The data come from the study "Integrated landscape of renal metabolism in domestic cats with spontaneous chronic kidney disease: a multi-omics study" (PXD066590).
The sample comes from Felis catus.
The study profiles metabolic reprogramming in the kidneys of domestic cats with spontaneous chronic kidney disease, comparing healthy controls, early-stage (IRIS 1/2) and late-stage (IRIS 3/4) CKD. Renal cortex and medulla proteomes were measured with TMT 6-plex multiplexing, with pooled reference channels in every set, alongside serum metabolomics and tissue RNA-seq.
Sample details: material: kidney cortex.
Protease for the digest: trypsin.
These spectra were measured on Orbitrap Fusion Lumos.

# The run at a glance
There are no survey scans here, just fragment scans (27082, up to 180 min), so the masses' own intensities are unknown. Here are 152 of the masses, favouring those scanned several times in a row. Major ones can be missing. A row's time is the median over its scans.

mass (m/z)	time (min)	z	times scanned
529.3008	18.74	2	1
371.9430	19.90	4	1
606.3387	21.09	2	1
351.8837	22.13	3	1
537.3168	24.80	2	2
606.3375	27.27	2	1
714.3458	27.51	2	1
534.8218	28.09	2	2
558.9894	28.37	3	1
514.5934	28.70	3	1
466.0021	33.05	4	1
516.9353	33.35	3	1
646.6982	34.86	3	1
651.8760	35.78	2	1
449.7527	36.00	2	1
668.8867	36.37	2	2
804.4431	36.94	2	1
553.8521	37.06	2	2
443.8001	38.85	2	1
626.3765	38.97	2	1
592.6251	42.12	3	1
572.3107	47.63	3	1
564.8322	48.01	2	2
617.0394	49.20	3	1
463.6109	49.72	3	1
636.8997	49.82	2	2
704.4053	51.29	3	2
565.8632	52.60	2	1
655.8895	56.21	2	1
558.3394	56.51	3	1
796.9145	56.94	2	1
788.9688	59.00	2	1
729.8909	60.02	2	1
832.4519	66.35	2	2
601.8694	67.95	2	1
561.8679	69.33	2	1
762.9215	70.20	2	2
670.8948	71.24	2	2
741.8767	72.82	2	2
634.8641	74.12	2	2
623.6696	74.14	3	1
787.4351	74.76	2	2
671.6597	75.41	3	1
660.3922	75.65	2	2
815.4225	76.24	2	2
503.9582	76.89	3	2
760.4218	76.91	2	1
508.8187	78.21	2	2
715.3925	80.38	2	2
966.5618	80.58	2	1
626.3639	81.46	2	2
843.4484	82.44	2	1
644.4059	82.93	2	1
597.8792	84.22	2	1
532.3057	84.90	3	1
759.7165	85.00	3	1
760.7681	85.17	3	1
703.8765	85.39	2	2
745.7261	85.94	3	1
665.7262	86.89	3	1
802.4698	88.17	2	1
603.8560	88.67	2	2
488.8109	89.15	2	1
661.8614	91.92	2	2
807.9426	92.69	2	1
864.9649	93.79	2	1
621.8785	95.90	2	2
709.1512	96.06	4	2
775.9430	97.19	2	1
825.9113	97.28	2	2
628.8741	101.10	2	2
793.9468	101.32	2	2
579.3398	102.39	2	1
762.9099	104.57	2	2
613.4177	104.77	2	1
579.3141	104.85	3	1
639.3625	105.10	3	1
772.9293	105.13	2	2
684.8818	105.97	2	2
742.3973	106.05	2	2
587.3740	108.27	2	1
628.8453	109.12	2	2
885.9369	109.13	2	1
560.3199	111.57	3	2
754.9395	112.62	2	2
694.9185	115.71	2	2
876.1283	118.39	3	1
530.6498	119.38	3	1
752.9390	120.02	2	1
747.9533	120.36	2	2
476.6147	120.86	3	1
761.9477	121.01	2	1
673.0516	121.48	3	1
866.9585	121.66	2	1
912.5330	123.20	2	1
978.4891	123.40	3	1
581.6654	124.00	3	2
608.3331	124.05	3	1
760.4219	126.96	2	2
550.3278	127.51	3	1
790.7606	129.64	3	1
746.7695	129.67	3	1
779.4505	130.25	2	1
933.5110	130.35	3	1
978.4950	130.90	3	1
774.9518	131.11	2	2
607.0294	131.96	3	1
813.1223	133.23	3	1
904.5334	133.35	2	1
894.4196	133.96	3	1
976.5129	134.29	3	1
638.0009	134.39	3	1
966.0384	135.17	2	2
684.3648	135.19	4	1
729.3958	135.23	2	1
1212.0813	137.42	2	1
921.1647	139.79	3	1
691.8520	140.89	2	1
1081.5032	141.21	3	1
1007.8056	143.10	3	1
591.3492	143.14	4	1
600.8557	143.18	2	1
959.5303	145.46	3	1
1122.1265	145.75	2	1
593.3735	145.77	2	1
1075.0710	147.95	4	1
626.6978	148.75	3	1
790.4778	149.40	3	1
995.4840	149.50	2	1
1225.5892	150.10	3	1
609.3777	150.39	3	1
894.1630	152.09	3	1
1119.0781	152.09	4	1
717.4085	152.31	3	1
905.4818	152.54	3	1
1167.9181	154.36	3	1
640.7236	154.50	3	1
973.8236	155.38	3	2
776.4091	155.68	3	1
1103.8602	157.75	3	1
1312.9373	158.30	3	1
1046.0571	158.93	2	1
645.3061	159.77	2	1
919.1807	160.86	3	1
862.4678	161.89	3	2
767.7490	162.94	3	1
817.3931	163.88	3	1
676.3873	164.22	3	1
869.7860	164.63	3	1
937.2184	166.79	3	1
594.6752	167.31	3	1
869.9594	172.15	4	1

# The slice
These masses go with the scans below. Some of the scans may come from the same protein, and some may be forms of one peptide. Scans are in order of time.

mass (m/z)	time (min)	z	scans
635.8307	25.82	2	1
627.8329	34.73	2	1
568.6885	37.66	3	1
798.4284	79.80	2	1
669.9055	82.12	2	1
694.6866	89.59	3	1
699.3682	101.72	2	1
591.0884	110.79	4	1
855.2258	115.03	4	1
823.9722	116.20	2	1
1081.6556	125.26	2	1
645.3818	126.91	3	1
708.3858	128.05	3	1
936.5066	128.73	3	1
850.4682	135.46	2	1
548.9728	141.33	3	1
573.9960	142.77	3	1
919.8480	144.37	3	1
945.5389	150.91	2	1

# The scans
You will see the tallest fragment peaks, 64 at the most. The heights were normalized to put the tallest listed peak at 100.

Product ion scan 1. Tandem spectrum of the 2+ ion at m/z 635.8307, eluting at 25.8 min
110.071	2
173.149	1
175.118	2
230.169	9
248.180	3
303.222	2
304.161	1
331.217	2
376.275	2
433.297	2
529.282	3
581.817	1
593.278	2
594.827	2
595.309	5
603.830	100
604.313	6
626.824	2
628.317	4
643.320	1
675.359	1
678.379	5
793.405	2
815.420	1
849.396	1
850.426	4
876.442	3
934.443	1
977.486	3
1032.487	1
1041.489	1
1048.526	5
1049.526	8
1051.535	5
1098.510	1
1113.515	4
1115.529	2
Proposed sequence: [+229.1629]-TM[+15.9949]DNMGK[+229.1629], probability 0.90
From: Amine oxidase (MAOA, A0ABI7VTN5)
Ion assignments:
m/z 603.830: p-CH4SO++
m/z 230.169: whole tag
m/z 678.379: y4
m/z 529.282: b3-CH4SO
m/z 876.442: y6-CH4SO
m/z 331.217: b1
m/z 793.405: y5
m/z 376.275: y1
m/z 433.297: y2
m/z 303.222: a1
m/z 626.824: p-H2O++
m/z 593.278: b3
m/z 643.320: b4-CH4SO

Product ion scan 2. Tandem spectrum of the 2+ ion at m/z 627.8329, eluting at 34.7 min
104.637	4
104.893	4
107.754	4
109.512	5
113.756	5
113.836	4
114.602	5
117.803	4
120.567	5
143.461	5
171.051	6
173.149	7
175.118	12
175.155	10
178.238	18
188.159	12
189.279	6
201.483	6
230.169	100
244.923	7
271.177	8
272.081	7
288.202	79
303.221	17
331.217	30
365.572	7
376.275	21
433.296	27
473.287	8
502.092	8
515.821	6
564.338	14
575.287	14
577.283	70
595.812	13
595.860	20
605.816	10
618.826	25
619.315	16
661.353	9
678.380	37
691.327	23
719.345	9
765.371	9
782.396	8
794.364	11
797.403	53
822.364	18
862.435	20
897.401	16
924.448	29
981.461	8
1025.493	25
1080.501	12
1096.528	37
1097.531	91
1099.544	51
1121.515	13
Compared with scan 1, the neutral mass is about 16.00 Da lighter. Shared peaks include that scan's b1, y1, y2 and y4. Shifted by that mass: that scan's b3 to 577.283.
Proposed sequence: [+229.1629]-TMDNMGK[+229.1629], probability 0.99
From: Amine oxidase (MAOA, A0ABI7VTN5)
Ion assignments:
m/z 230.169: whole tag
m/z 577.283: b3
m/z 678.380: y4
m/z 331.217: b1
m/z 924.448: y6
m/z 433.296: y2
m/z 618.826: p-H2O++
m/z 691.327: b4
m/z 376.275: y1
m/z 822.364: b5
m/z 303.221: a1
m/z 619.315: p-NH3++
m/z 564.338: y3
m/z 661.353: y4-NH3

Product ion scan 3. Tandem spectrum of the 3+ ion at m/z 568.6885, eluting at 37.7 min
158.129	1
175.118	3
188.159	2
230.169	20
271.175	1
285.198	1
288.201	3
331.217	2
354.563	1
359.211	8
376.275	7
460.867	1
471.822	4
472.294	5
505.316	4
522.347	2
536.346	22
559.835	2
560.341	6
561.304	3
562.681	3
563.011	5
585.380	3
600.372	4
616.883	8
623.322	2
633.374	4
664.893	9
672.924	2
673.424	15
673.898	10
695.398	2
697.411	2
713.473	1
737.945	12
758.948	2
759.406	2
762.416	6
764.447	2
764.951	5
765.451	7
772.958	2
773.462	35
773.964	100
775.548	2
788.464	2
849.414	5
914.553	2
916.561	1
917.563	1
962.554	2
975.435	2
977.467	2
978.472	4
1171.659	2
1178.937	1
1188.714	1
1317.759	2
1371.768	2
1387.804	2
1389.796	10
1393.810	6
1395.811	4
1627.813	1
Proposed sequence: [+229.1629]-EILK[+229.1629]EQEK[+229.1629], probability 0.98
From: DJ-1/PfpI domain-containing protein (PARK7, A0ABI7ZWL6)
Ion assignments:
m/z 536.346: b5++
m/z 230.169: whole tag
m/z 673.424: y7++
m/z 664.893: b7++
m/z 359.211: b1
m/z 616.883: y6++
m/z 376.275: y1
m/z 560.341: y5++
m/z 762.416: y4
m/z 472.294: b2
m/z 563.011: p-NH3+++
m/z 633.374: y3
m/z 600.372: b6++
m/z 505.316: y2
m/z 471.822: b4++
m/z 585.380: b3
m/z 562.681: p-H2O+++
m/z 331.217: a1
m/z 713.473: internal ILK[+229.1629]E

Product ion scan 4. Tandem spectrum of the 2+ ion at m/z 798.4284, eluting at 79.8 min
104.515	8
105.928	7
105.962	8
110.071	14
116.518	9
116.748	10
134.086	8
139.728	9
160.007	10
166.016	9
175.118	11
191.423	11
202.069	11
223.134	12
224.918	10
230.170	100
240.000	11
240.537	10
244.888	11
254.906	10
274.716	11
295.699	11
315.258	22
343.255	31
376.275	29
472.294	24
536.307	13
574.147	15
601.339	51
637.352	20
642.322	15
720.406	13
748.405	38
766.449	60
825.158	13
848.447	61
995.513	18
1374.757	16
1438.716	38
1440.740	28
Proposed sequence: [+229.1629]-LEEFPNTC[+57.0215]K[+229.1629], probability 0.99
From: Lon protease homolog 2, peroxisomal (LONP2, A0ABI7W5S6)
Ion assignments:
m/z 230.170: whole tag
m/z 848.447: y5
m/z 601.339: b3
m/z 748.405: b4
m/z 343.255: b1
m/z 376.275: y1
m/z 472.294: b2
m/z 315.258: a1
m/z 637.352: y3
m/z 995.513: y6
m/z 720.406: a4
m/z 536.307: y2

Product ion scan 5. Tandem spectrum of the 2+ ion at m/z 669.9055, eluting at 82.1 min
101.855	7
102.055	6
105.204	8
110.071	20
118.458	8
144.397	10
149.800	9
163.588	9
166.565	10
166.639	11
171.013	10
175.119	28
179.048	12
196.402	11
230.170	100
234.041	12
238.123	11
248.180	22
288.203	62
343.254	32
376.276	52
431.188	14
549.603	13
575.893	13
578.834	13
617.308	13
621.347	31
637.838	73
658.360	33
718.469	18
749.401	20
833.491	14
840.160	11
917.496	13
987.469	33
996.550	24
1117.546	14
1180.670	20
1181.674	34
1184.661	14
Proposed sequence: [+229.1629]-LYDQLTK[+229.1629], probability 0.75; else something unlisted, probability 0.25
From: Spectrin repeat containing nuclear envelope protein 2 (SYNE2, A0ABI7ZTI8), if the peptide is right
Ion assignments:
m/z 230.170: whole tag
m/z 376.276: y1
m/z 343.254: b1
m/z 621.347: b3
m/z 996.550: y6
m/z 749.401: b4
m/z 718.469: y4
m/z 833.491: y5

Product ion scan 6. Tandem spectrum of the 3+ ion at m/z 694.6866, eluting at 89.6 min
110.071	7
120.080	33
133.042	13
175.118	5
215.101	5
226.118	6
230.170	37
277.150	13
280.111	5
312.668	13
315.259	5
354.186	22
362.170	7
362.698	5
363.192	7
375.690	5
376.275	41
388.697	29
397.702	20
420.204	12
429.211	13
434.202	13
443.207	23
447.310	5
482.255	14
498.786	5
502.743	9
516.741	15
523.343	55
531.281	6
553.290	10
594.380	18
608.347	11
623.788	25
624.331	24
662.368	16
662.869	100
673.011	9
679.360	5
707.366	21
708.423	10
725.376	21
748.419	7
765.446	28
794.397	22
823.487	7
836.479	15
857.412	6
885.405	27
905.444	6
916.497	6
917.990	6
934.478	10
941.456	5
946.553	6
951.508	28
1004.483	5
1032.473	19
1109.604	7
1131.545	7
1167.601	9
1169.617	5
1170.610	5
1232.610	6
Proposed sequence: [+229.1629]-HDAATC[+57.0215]FVDAGNAFK[+229.1629], probability 0.99
From: NSF attachment protein alpha (NAPA, A0ABI8AB29)
Ion assignments:
m/z 523.343: y2
m/z 376.275: y1
m/z 230.170: whole tag
m/z 120.080: immonium F
m/z 951.508: y7
m/z 765.446: y5
m/z 885.405: b6
m/z 623.788: b9++
m/z 624.331: b4
m/z 443.207: b6++
m/z 354.186: b5-H2O++
m/z 707.366: b5-H2O
m/z 725.376: b5
m/z 1032.473: b7
m/z 594.380: y3
m/z 836.479: y6
m/z 516.741: b7++
m/z 482.255: b2
m/z 434.202: b6-H2O++
m/z 277.150: b3++
m/z 312.668: b4++
m/z 133.042: immonium C(cam)
m/z 934.478: y7-NH3
m/z 708.423: y4
m/z 553.290: b3
m/z 1131.545: b8
m/z 748.419: y5-NH3
m/z 363.192: b5++
m/z 362.170: internal FVD
m/z 110.071: immonium H
m/z 857.412: a6
m/z 215.101: internal VD
m/z 1004.483: a7

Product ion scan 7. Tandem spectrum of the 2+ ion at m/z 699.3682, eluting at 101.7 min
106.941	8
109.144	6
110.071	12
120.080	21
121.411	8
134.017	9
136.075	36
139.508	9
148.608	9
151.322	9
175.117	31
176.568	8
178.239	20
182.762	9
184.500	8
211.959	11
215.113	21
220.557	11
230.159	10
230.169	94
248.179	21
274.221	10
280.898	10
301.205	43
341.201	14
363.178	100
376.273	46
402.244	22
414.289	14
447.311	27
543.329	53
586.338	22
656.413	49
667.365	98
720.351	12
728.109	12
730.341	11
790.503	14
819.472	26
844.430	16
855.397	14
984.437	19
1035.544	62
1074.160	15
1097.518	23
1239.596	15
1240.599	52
Proposed sequence: [+229.1629]-AIEIYTDMGR, probability 0.99
From: NSF attachment protein alpha (NAPA, A0ABI8AB29)
Ion assignments:
m/z 363.178: y3
m/z 230.169: whole tag
m/z 1035.544: b7
m/z 543.329: b3
m/z 656.413: b4
m/z 301.205: b1
m/z 136.075: immonium Y
m/z 175.117: y1
m/z 819.472: b5
m/z 1097.518: y9
m/z 215.113: y2-NH3
m/z 984.437: y8
m/z 414.289: b2
m/z 855.397: y7

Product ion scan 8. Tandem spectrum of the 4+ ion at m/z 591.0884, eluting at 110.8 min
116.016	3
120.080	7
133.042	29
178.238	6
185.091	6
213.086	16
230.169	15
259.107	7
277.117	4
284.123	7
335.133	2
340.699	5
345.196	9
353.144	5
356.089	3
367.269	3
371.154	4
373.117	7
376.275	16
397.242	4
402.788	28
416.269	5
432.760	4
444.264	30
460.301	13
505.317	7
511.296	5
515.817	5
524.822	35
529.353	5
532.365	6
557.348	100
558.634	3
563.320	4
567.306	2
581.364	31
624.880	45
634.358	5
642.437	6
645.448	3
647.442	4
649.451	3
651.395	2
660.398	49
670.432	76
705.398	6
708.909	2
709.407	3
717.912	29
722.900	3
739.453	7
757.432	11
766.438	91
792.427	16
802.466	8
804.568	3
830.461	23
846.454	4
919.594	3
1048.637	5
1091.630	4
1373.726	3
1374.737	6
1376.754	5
Proposed sequence: [+229.1629]-DVLIC[+57.0215]PDASLEDAK[+229.1629]K[+229.1629], probability 0.99
From: DJ-1/PfpI domain-containing protein (PARK7, A0ABI7ZWL6)
Ion assignments:
m/z 557.348: b3
m/z 766.438: y10++
m/z 670.432: b4
m/z 660.398: y8++
m/z 624.880: y7++
m/z 524.822: y5++
m/z 581.364: y6++
m/z 444.264: b2
m/z 133.042: immonium C(cam)
m/z 717.912: y9++
m/z 402.788: y3++
m/z 830.461: b5
m/z 213.086: internal PD
m/z 376.275: y1
m/z 230.169: whole tag
m/z 460.301: y4++
m/z 757.432: y10-H2O++
m/z 345.196: b1
m/z 802.466: a5
m/z 284.123: internal PDA
m/z 373.117: internal C[+57.0215]PD
m/z 642.437: a4
m/z 185.091: internal PD-CO
m/z 416.269: a2
m/z 515.817: y5-H2O++
m/z 511.296: y10+++
m/z 1048.637: y5
m/z 529.353: a3
m/z 846.454: y11++
m/z 371.154: internal PDAS
m/z 919.594: y4
m/z 367.269: y2++
m/z 804.568: y3
m/z 709.407: y9-H2O++ 13C
m/z 651.395: y8-H2O++
m/z 708.909: y9-H2O++

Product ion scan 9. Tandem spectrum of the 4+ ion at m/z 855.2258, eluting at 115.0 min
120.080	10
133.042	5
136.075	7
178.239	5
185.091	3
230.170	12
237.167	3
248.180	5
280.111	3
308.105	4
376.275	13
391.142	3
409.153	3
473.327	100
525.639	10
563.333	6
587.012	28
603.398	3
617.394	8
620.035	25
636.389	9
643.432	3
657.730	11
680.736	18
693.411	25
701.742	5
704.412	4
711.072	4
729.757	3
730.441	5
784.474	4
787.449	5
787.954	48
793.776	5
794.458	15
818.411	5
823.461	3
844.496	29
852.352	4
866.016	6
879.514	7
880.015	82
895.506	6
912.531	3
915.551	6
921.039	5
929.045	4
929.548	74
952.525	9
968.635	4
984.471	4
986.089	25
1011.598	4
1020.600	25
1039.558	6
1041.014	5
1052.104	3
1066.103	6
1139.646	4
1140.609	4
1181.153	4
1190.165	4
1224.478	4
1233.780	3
Proposed sequence: [+229.1629]-QRPK[+229.1629]PPAPEDLAVIC[+57.0215]FTSGTTGYPK[+229.1629], probability 0.99
From: Long-chain-fatty-acid--CoA ligase (ACSL1, A0ABI7X0L3)
Ion assignments:
m/z 473.327: y2
m/z 880.015: b12++
m/z 929.548: b13++
m/z 787.954: b10++
m/z 844.496: b11++
m/z 587.012: b12+++
m/z 986.089: b14++
m/z 620.035: b13+++
m/z 693.411: y4
m/z 794.458: y5
m/z 376.275: y1
m/z 230.170: whole tag
m/z 657.730: b14+++
m/z 525.639: b10+++
m/z 120.080: immonium F
m/z 952.525: y7
m/z 636.389: y3
m/z 617.394: b7++
m/z 136.075: immonium Y
m/z 1039.558: y8
m/z 1066.103: b15++
m/z 895.506: y6
m/z 563.333: b11+++
m/z 921.039: b13-NH3++
m/z 793.776: b17+++
m/z 133.042: immonium C(cam)
m/z 730.441: b9++
m/z 968.635: b4
m/z 1140.609: y9
m/z 1181.153: b17-H2O++
m/z 308.105: internal C[+57.0215]F
m/z 711.072: b15+++
m/z 1139.646: b16++
m/z 1190.165: b17++
m/z 1233.780: b7
m/z 280.111: internal C[+57.0215]F-CO
m/z 237.167: y2++
m/z 409.153: internal C[+57.0215]FT
m/z 391.142: internal C[+57.0215]FT-H2O

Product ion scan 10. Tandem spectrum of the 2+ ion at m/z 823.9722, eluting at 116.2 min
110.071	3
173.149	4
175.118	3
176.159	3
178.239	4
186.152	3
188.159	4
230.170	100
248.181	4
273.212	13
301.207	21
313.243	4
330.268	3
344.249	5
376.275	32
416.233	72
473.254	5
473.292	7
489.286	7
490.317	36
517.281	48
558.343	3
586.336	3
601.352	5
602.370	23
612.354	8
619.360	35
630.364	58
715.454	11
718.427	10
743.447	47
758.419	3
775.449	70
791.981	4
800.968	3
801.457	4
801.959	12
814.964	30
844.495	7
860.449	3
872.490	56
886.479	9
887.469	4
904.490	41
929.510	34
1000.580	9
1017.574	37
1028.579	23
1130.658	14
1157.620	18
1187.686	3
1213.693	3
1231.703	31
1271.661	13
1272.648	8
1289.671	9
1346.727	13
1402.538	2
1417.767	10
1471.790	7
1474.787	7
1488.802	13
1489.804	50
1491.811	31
Proposed sequence: [+229.1629]-ADTLLEGVENK[+229.1629], probability 0.99
From: Long-chain-fatty-acid--CoA ligase (ACSL1, A0ABI7X0L3)
Ion assignments:
m/z 230.170: whole tag
m/z 416.233: b2
m/z 775.449: y5
m/z 630.364: b4
m/z 872.490: b6
m/z 517.281: b3
m/z 743.447: b5
m/z 904.490: y6
m/z 1017.574: y7
m/z 490.317: y2
m/z 619.360: y3
m/z 929.510: b7
m/z 376.275: y1
m/z 1231.703: y9
m/z 814.964: p-H2O++
m/z 1028.579: b8
m/z 602.370: a4
m/z 301.207: b1
m/z 1157.620: b9
m/z 1130.658: y8
m/z 273.212: a1
m/z 1271.661: b10
m/z 1346.727: y10
m/z 715.454: a5
m/z 718.427: y4
m/z 1000.580: a8
m/z 886.479: y6-H2O
m/z 612.354: b4-H2O
m/z 489.286: a3
m/z 473.292: y2-NH3
m/z 844.495: a6
m/z 601.352: y3-H2O
m/z 887.469: y6-NH3
m/z 1213.693: y9-H2O
m/z 758.419: y5-NH3

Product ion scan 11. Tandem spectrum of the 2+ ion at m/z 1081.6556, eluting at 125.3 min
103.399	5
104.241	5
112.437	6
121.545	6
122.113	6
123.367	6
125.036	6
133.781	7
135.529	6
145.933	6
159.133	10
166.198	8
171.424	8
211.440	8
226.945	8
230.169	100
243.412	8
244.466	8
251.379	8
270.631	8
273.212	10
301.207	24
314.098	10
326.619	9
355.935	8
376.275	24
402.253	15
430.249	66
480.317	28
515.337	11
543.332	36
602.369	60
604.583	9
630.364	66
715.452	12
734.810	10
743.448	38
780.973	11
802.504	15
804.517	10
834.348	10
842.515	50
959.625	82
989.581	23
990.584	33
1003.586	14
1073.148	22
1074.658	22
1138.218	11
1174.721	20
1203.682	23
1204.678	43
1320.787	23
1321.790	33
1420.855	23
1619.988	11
Proposed sequence: [+229.1629]-AELSLVFVDK[+229.1629]PEK[+229.1629], probability 0.99
From: Long-chain-fatty-acid--CoA ligase (ACSL1, A0ABI7X0L3)
Ion assignments:
m/z 230.169: whole tag
m/z 959.625: y4
m/z 430.249: b2
m/z 630.364: b4
m/z 602.369: y3
m/z 842.515: b6
m/z 743.448: b5
m/z 543.332: b3
m/z 1321.790: y7 13C
m/z 376.275: y1
m/z 301.207: b1
m/z 1320.787: y7
m/z 989.581: b7
m/z 1203.682: b9
m/z 1074.658: y5
m/z 1073.148: p-NH3++
m/z 402.253: a2
m/z 715.452: a5
m/z 780.973: b10++
m/z 515.337: a3
m/z 273.212: a1

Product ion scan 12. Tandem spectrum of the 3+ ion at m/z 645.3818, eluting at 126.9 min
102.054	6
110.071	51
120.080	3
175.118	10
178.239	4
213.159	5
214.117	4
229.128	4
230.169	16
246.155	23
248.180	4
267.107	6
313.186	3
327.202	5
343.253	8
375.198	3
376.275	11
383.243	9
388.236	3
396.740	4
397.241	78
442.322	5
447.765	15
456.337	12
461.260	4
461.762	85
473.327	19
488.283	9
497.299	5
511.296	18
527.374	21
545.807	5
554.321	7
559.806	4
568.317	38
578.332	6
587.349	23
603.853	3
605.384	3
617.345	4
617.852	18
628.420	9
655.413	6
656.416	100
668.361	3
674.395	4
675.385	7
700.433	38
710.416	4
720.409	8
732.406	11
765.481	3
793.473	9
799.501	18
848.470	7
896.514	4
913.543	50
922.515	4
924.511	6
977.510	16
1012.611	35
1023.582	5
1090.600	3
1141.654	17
Proposed sequence: [+229.1629]-LLAEHEVNVLVLEAR, probability 0.99
From: Amine oxidase (MAOA, A0ABI7VTN5)
Ion assignments:
m/z 656.416: b4
m/z 461.762: b6++
m/z 397.241: b5++
m/z 110.071: immonium H
m/z 913.543: y8
m/z 700.433: y6
m/z 568.317: b8++
m/z 1012.611: y9
m/z 246.155: y2
m/z 587.349: y5
m/z 527.374: b3
m/z 511.296: b7++
m/z 799.501: y7
m/z 617.852: b9++
m/z 1141.654: y10
m/z 230.169: whole tag
m/z 456.337: b2
m/z 175.118: y1
m/z 628.420: a4
m/z 793.473: b5
m/z 488.283: y4
m/z 343.253: b1
m/z 267.107: internal EH
m/z 102.054: immonium E
m/z 213.159: internal VL
m/z 327.202: internal NVL
m/z 674.395: b10++
m/z 214.117: internal VN
m/z 922.515: b6
m/z 896.514: y8-NH3
m/z 559.806: b8-NH3++
m/z 229.128: y2-NH3
m/z 388.236: b5-H2O++
m/z 313.186: internal VNV
m/z 375.198: y3
m/z 765.481: a5

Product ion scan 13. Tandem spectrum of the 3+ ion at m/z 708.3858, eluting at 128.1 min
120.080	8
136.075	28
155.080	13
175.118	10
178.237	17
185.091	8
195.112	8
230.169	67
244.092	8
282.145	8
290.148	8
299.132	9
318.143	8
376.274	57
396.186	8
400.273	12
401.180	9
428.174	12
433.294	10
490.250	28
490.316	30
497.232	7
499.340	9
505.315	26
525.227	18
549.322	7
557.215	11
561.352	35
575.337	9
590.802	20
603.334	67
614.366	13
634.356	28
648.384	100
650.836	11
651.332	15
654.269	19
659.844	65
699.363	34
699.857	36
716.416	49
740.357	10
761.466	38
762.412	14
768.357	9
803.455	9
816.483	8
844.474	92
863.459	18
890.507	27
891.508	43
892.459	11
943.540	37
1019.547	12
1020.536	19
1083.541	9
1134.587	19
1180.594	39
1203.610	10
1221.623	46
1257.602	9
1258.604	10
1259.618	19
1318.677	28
Proposed sequence: [+229.1629]-MEIIQVPGYTQEEK[+229.1629], probability 0.99
From: Lon protease homolog 2, peroxisomal (LONP2, A0ABI7W5S6)
Ion assignments:
m/z 844.474: b5
m/z 603.334: b3
m/z 230.169: whole tag
m/z 376.274: y1
m/z 716.416: b4
m/z 1180.594: y8
m/z 943.540: b6
m/z 634.356: y3
m/z 490.250: b2
m/z 136.075: immonium Y
m/z 505.315: y2
m/z 590.802: y8++
m/z 863.459: y5
m/z 762.412: y4
m/z 575.337: a3
m/z 1083.541: y7
m/z 816.483: a5
m/z 318.143: internal PGY

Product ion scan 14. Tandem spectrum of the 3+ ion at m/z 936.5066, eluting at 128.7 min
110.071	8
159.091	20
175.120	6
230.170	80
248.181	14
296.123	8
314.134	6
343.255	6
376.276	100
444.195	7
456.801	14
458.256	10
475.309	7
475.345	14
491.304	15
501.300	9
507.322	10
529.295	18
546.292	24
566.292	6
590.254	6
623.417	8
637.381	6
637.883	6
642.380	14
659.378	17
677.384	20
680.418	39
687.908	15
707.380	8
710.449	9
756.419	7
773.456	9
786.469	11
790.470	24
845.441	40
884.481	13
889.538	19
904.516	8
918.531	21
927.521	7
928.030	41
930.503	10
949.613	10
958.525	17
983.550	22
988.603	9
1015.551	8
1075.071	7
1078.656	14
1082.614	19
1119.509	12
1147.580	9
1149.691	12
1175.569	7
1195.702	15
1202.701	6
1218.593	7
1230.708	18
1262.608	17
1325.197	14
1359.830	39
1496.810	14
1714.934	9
Proposed sequence: [+229.1629]-C[+57.0215]GVIGEIGC[+57.0215]SWPLAESEK[+229.1629]K[+229.1629], probability 0.99
From: N-acetyltaurine hydrolase (PTER, A0ABI7YS32)
Ion assignments:
m/z 376.276: y1
m/z 230.170: whole tag
m/z 845.441: b6
m/z 680.418: y8++
m/z 1359.830: y8
m/z 546.292: b3
m/z 159.091: immonium W
m/z 958.525: b7
m/z 1262.608: b10
m/z 659.378: b4
m/z 1078.656: y5
m/z 1149.691: y6
m/z 949.613: y4
m/z 930.503: p-H2O+++
m/z 1147.580: a9
m/z 773.456: y9++
m/z 1015.551: b8
m/z 1175.569: b9
m/z 1075.071: y15++
m/z 475.309: y4++

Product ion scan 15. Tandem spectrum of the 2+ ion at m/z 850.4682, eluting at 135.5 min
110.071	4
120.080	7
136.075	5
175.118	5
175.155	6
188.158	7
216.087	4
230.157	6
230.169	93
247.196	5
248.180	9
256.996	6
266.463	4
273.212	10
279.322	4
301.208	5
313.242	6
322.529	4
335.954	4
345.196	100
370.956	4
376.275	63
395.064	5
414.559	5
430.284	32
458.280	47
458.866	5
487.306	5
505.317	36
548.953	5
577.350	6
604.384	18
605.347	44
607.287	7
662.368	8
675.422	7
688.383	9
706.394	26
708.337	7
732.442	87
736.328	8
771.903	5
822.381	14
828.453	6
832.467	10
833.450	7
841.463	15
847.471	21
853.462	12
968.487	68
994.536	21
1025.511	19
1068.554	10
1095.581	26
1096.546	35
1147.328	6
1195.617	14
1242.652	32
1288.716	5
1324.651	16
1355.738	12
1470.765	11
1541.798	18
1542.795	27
Proposed sequence: [+229.1629]-DIFTFDGAVEK[+229.1629], probability 0.99
From: Leukocyte surface antigen CD47 (CD47, A0ABI7XAG4)
Ion assignments:
m/z 345.196: b1
m/z 230.169: whole tag
m/z 732.442: y5
m/z 968.487: b6
m/z 376.275: y1
m/z 458.280: b2
m/z 605.347: b3
m/z 505.317: y2
m/z 1096.546: b8
m/z 1242.652: y9
m/z 430.284: a2
m/z 1095.581: y8
m/z 706.394: b4
m/z 994.536: y7
m/z 847.471: y6
m/z 1025.511: b7
m/z 604.384: y3
m/z 1324.651: b10
m/z 841.463: p-H2O++
m/z 1195.617: b9
m/z 853.462: b5
m/z 1355.738: y10
m/z 1068.554: a8
m/z 688.383: b4-H2O
m/z 675.422: y4
m/z 120.080: immonium F
m/z 577.350: a3
m/z 487.306: y2-H2O

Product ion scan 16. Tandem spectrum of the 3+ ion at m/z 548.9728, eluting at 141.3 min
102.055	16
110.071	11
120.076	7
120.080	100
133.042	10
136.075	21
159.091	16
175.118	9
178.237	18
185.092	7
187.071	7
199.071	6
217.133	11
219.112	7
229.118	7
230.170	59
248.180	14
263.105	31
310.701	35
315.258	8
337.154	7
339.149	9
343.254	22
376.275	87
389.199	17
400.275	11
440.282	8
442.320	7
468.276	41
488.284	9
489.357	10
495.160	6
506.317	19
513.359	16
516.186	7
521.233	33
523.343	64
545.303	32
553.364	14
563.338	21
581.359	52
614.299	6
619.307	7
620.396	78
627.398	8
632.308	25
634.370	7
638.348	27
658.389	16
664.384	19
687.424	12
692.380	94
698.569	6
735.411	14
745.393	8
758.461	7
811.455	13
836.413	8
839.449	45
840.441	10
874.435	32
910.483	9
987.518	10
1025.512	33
Proposed sequence: [+229.1629]-LYGEFADPFK[+229.1629], probability 0.99
From: Nucleoporin 155 (NUP155, A0ABI7ZY25)
Ion assignments:
m/z 120.080: immonium F
m/z 692.380: b4
m/z 376.275: y1
m/z 620.396: y3
m/z 523.343: y2
m/z 230.170: whole tag
m/z 839.449: b5
m/z 310.701: y3++
m/z 1025.512: b7
m/z 343.254: b1
m/z 563.338: b3
m/z 136.075: immonium Y
m/z 506.317: b2
m/z 664.384: a4
m/z 102.055: immonium E
m/z 811.455: a5
m/z 910.483: b6
m/z 315.258: a1
m/z 219.112: internal FA
m/z 187.071: internal GE

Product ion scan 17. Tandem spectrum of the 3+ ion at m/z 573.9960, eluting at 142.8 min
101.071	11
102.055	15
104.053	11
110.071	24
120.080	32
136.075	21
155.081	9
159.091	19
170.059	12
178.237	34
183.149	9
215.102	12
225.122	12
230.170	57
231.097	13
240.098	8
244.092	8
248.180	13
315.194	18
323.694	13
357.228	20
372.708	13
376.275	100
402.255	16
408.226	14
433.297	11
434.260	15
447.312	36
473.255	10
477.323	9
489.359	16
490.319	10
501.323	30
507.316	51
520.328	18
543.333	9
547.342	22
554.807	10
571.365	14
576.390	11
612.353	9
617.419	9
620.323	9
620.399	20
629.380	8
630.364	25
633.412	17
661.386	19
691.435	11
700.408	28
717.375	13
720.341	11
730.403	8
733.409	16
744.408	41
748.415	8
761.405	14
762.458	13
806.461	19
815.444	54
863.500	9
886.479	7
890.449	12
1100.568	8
Proposed sequence: [+229.1629]-TAVQDAVDALMK[+229.1629], probability 0.99
From: Ran-GTPase activating protein 1 C-terminal domain-containing protein (RANGAP1, A0ABI8AEX2)
Ion assignments:
m/z 376.275: y1
m/z 230.170: whole tag
m/z 815.444: b6
m/z 507.316: y2
m/z 744.408: b5
m/z 501.323: b3
m/z 620.399: y3
m/z 806.461: y5
m/z 402.255: b2
m/z 691.435: y4
m/z 104.053: immonium M
m/z 101.071: immonium Q
m/z 612.353: b4-NH3
m/z 1100.568: b9
m/z 629.380: b4

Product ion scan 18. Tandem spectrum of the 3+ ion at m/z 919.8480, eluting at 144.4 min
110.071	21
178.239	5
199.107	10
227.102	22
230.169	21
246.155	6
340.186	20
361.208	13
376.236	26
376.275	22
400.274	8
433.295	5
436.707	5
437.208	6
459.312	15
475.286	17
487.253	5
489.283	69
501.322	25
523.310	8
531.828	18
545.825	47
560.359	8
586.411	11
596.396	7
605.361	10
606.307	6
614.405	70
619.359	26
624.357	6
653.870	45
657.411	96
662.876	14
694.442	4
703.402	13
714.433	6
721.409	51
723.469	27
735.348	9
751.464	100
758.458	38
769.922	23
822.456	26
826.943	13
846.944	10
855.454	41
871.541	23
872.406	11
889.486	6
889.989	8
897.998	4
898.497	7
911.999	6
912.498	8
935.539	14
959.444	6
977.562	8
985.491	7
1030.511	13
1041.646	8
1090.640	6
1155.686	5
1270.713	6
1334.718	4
Proposed sequence: [+229.1629]-GITLHPELFSVDNGLLTPTM[+15.9949]K[+229.1629], probability 0.99
From: Long-chain-fatty-acid--CoA ligase (ACSL1, A0ABI7X0L3)
Ion assignments:
m/z 751.464: b5
m/z 657.411: y4-CH4SO
m/z 614.405: b4
m/z 489.283: b7++
m/z 721.409: y4
m/z 545.825: b8++
m/z 653.870: b10-H2O++
m/z 855.454: b14++
m/z 758.458: y5-CH4SO
m/z 723.469: a5
m/z 619.359: b9++
m/z 822.456: y5
m/z 376.236: b5++
m/z 501.322: b3
m/z 871.541: y6-CH4SO
m/z 769.922: b12++
m/z 227.102: internal PE
m/z 376.275: y1
m/z 230.169: whole tag
m/z 110.071: immonium H
m/z 340.186: internal PEL
m/z 459.312: y2-CH4SO
m/z 935.539: y6
m/z 662.876: b10++
m/z 361.208: y4++
m/z 826.943: b13++
m/z 703.402: y4-H2O
m/z 586.411: a4
m/z 199.107: internal TP
m/z 846.944: b14-NH3++
m/z 977.562: b7
m/z 1041.646: y8-CH4SO
m/z 523.310: y2
m/z 400.274: b2
m/z 560.359: y3-CH4SO
m/z 912.498: b15++ 13C
m/z 596.396: b4-H2O
m/z 624.357: y3
m/z 1090.640: b8
m/z 1270.713: y10-CH4SO
m/z 911.999: b15++
m/z 1155.686: y9-CH4SO
m/z 487.253: internal PELF
m/z 1334.718: y10

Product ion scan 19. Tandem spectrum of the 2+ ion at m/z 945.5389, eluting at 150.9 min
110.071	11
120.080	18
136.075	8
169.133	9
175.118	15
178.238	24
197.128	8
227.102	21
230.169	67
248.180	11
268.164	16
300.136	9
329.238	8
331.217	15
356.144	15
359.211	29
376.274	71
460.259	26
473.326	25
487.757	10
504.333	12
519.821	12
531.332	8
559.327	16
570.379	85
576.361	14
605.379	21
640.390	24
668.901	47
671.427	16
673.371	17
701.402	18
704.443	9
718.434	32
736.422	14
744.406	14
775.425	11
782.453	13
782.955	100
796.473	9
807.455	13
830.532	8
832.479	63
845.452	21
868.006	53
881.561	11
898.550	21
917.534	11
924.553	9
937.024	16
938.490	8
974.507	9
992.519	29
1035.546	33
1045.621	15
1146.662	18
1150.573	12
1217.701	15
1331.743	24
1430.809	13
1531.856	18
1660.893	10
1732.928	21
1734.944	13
Proposed sequence: [+229.1629]-ETVNATFPVAIVMLR, probability 0.99
From: deoxyribose-phosphate aldolase (DERA, A0ABI7Z4I7)
Ion assignments:
m/z 230.169: whole tag
m/z 359.211: b1
m/z 992.519: b7
m/z 460.259: b2
m/z 1331.743: y12
m/z 845.452: b6
m/z 898.550: y8
m/z 120.080: immonium F
m/z 1531.856: y14
m/z 1146.662: y10
m/z 673.371: b4
m/z 559.327: b3
m/z 268.164: internal PVA
m/z 937.024: p-NH3++
m/z 1217.701: y11
m/z 175.118: y1
m/z 331.217: a1
m/z 1045.621: y9
m/z 744.406: b5
m/z 1430.809: y13
m/z 974.507: b7-H2O
m/z 531.332: a3

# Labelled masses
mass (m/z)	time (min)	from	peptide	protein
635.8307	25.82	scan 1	[+229.1629]-TM[+15.9949]DNMGK[+229.1629]	MAOA
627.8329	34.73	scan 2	[+229.1629]-TMDNMGK[+229.1629]	MAOA
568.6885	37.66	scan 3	[+229.1629]-EILK[+229.1629]EQEK[+229.1629]	PARK7
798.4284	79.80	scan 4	[+229.1629]-LEEFPNTC[+57.0215]K[+229.1629]	LONP2
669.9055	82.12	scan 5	[+229.1629]-LYDQLTK[+229.1629] (uncertain)	SYNE2, if the peptide is right
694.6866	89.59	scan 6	[+229.1629]-HDAATC[+57.0215]FVDAGNAFK[+229.1629]	NAPA
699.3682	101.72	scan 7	[+229.1629]-AIEIYTDMGR	NAPA
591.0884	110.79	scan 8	[+229.1629]-DVLIC[+57.0215]PDASLEDAK[+229.1629]K[+229.1629]	PARK7
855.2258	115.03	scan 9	[+229.1629]-QRPK[+229.1629]PPAPEDLAVIC[+57.0215]FTSGTTGYPK[+229.1629]	ACSL1
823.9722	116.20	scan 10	[+229.1629]-ADTLLEGVENK[+229.1629]	ACSL1
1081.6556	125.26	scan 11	[+229.1629]-AELSLVFVDK[+229.1629]PEK[+229.1629]	ACSL1
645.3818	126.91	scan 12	[+229.1629]-LLAEHEVNVLVLEAR	MAOA
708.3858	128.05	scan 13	[+229.1629]-MEIIQVPGYTQEEK[+229.1629]	LONP2
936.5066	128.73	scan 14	[+229.1629]-C[+57.0215]GVIGEIGC[+57.0215]SWPLAESEK[+229.1629]K[+229.1629]	PTER
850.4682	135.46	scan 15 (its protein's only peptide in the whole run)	[+229.1629]-DIFTFDGAVEK[+229.1629]	CD47 (rests on one peptide)
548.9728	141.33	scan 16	[+229.1629]-LYGEFADPFK[+229.1629]	NUP155
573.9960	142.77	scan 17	[+229.1629]-TAVQDAVDALMK[+229.1629]	RANGAP1
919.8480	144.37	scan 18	[+229.1629]-GITLHPELFSVDNGLLTPTM[+15.9949]K[+229.1629]	ACSL1
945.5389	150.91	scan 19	[+229.1629]-ETVNATFPVAIVMLR	DERA

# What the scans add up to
- Scans 1, 2 and 12: 2 peptides of Amine oxidase (MAOA, A0ABI7VTN5). These scans cover residues 630-644 and 729-735 of its 1126 residues.
- Scans 3 and 8: 2 peptides of DJ-1/PfpI domain-containing protein (PARK7, A0ABI7ZWL6). These scans cover residues 49-63 and 70-77 of its 169 residues.
- Scans 4 and 13: 2 peptides of Lon protease homolog 2, peroxisomal (LONP2, A0ABI7W5S6). These scans cover residues 130-138 and 535-548 of its 882 residues.
- Scans 6 and 7: 2 peptides of NSF attachment protein alpha (NAPA, A0ABI8AB29). These scans cover residues 89-103 and 117-126 of its 305 residues.
- Scans 9, 10, 11 and 18: 4 peptides of Long-chain-fatty-acid--CoA ligase (ACSL1, A0ABI7X0L3). These scans cover residues 193-216, 260-284 and 655-675 of its 698 residues.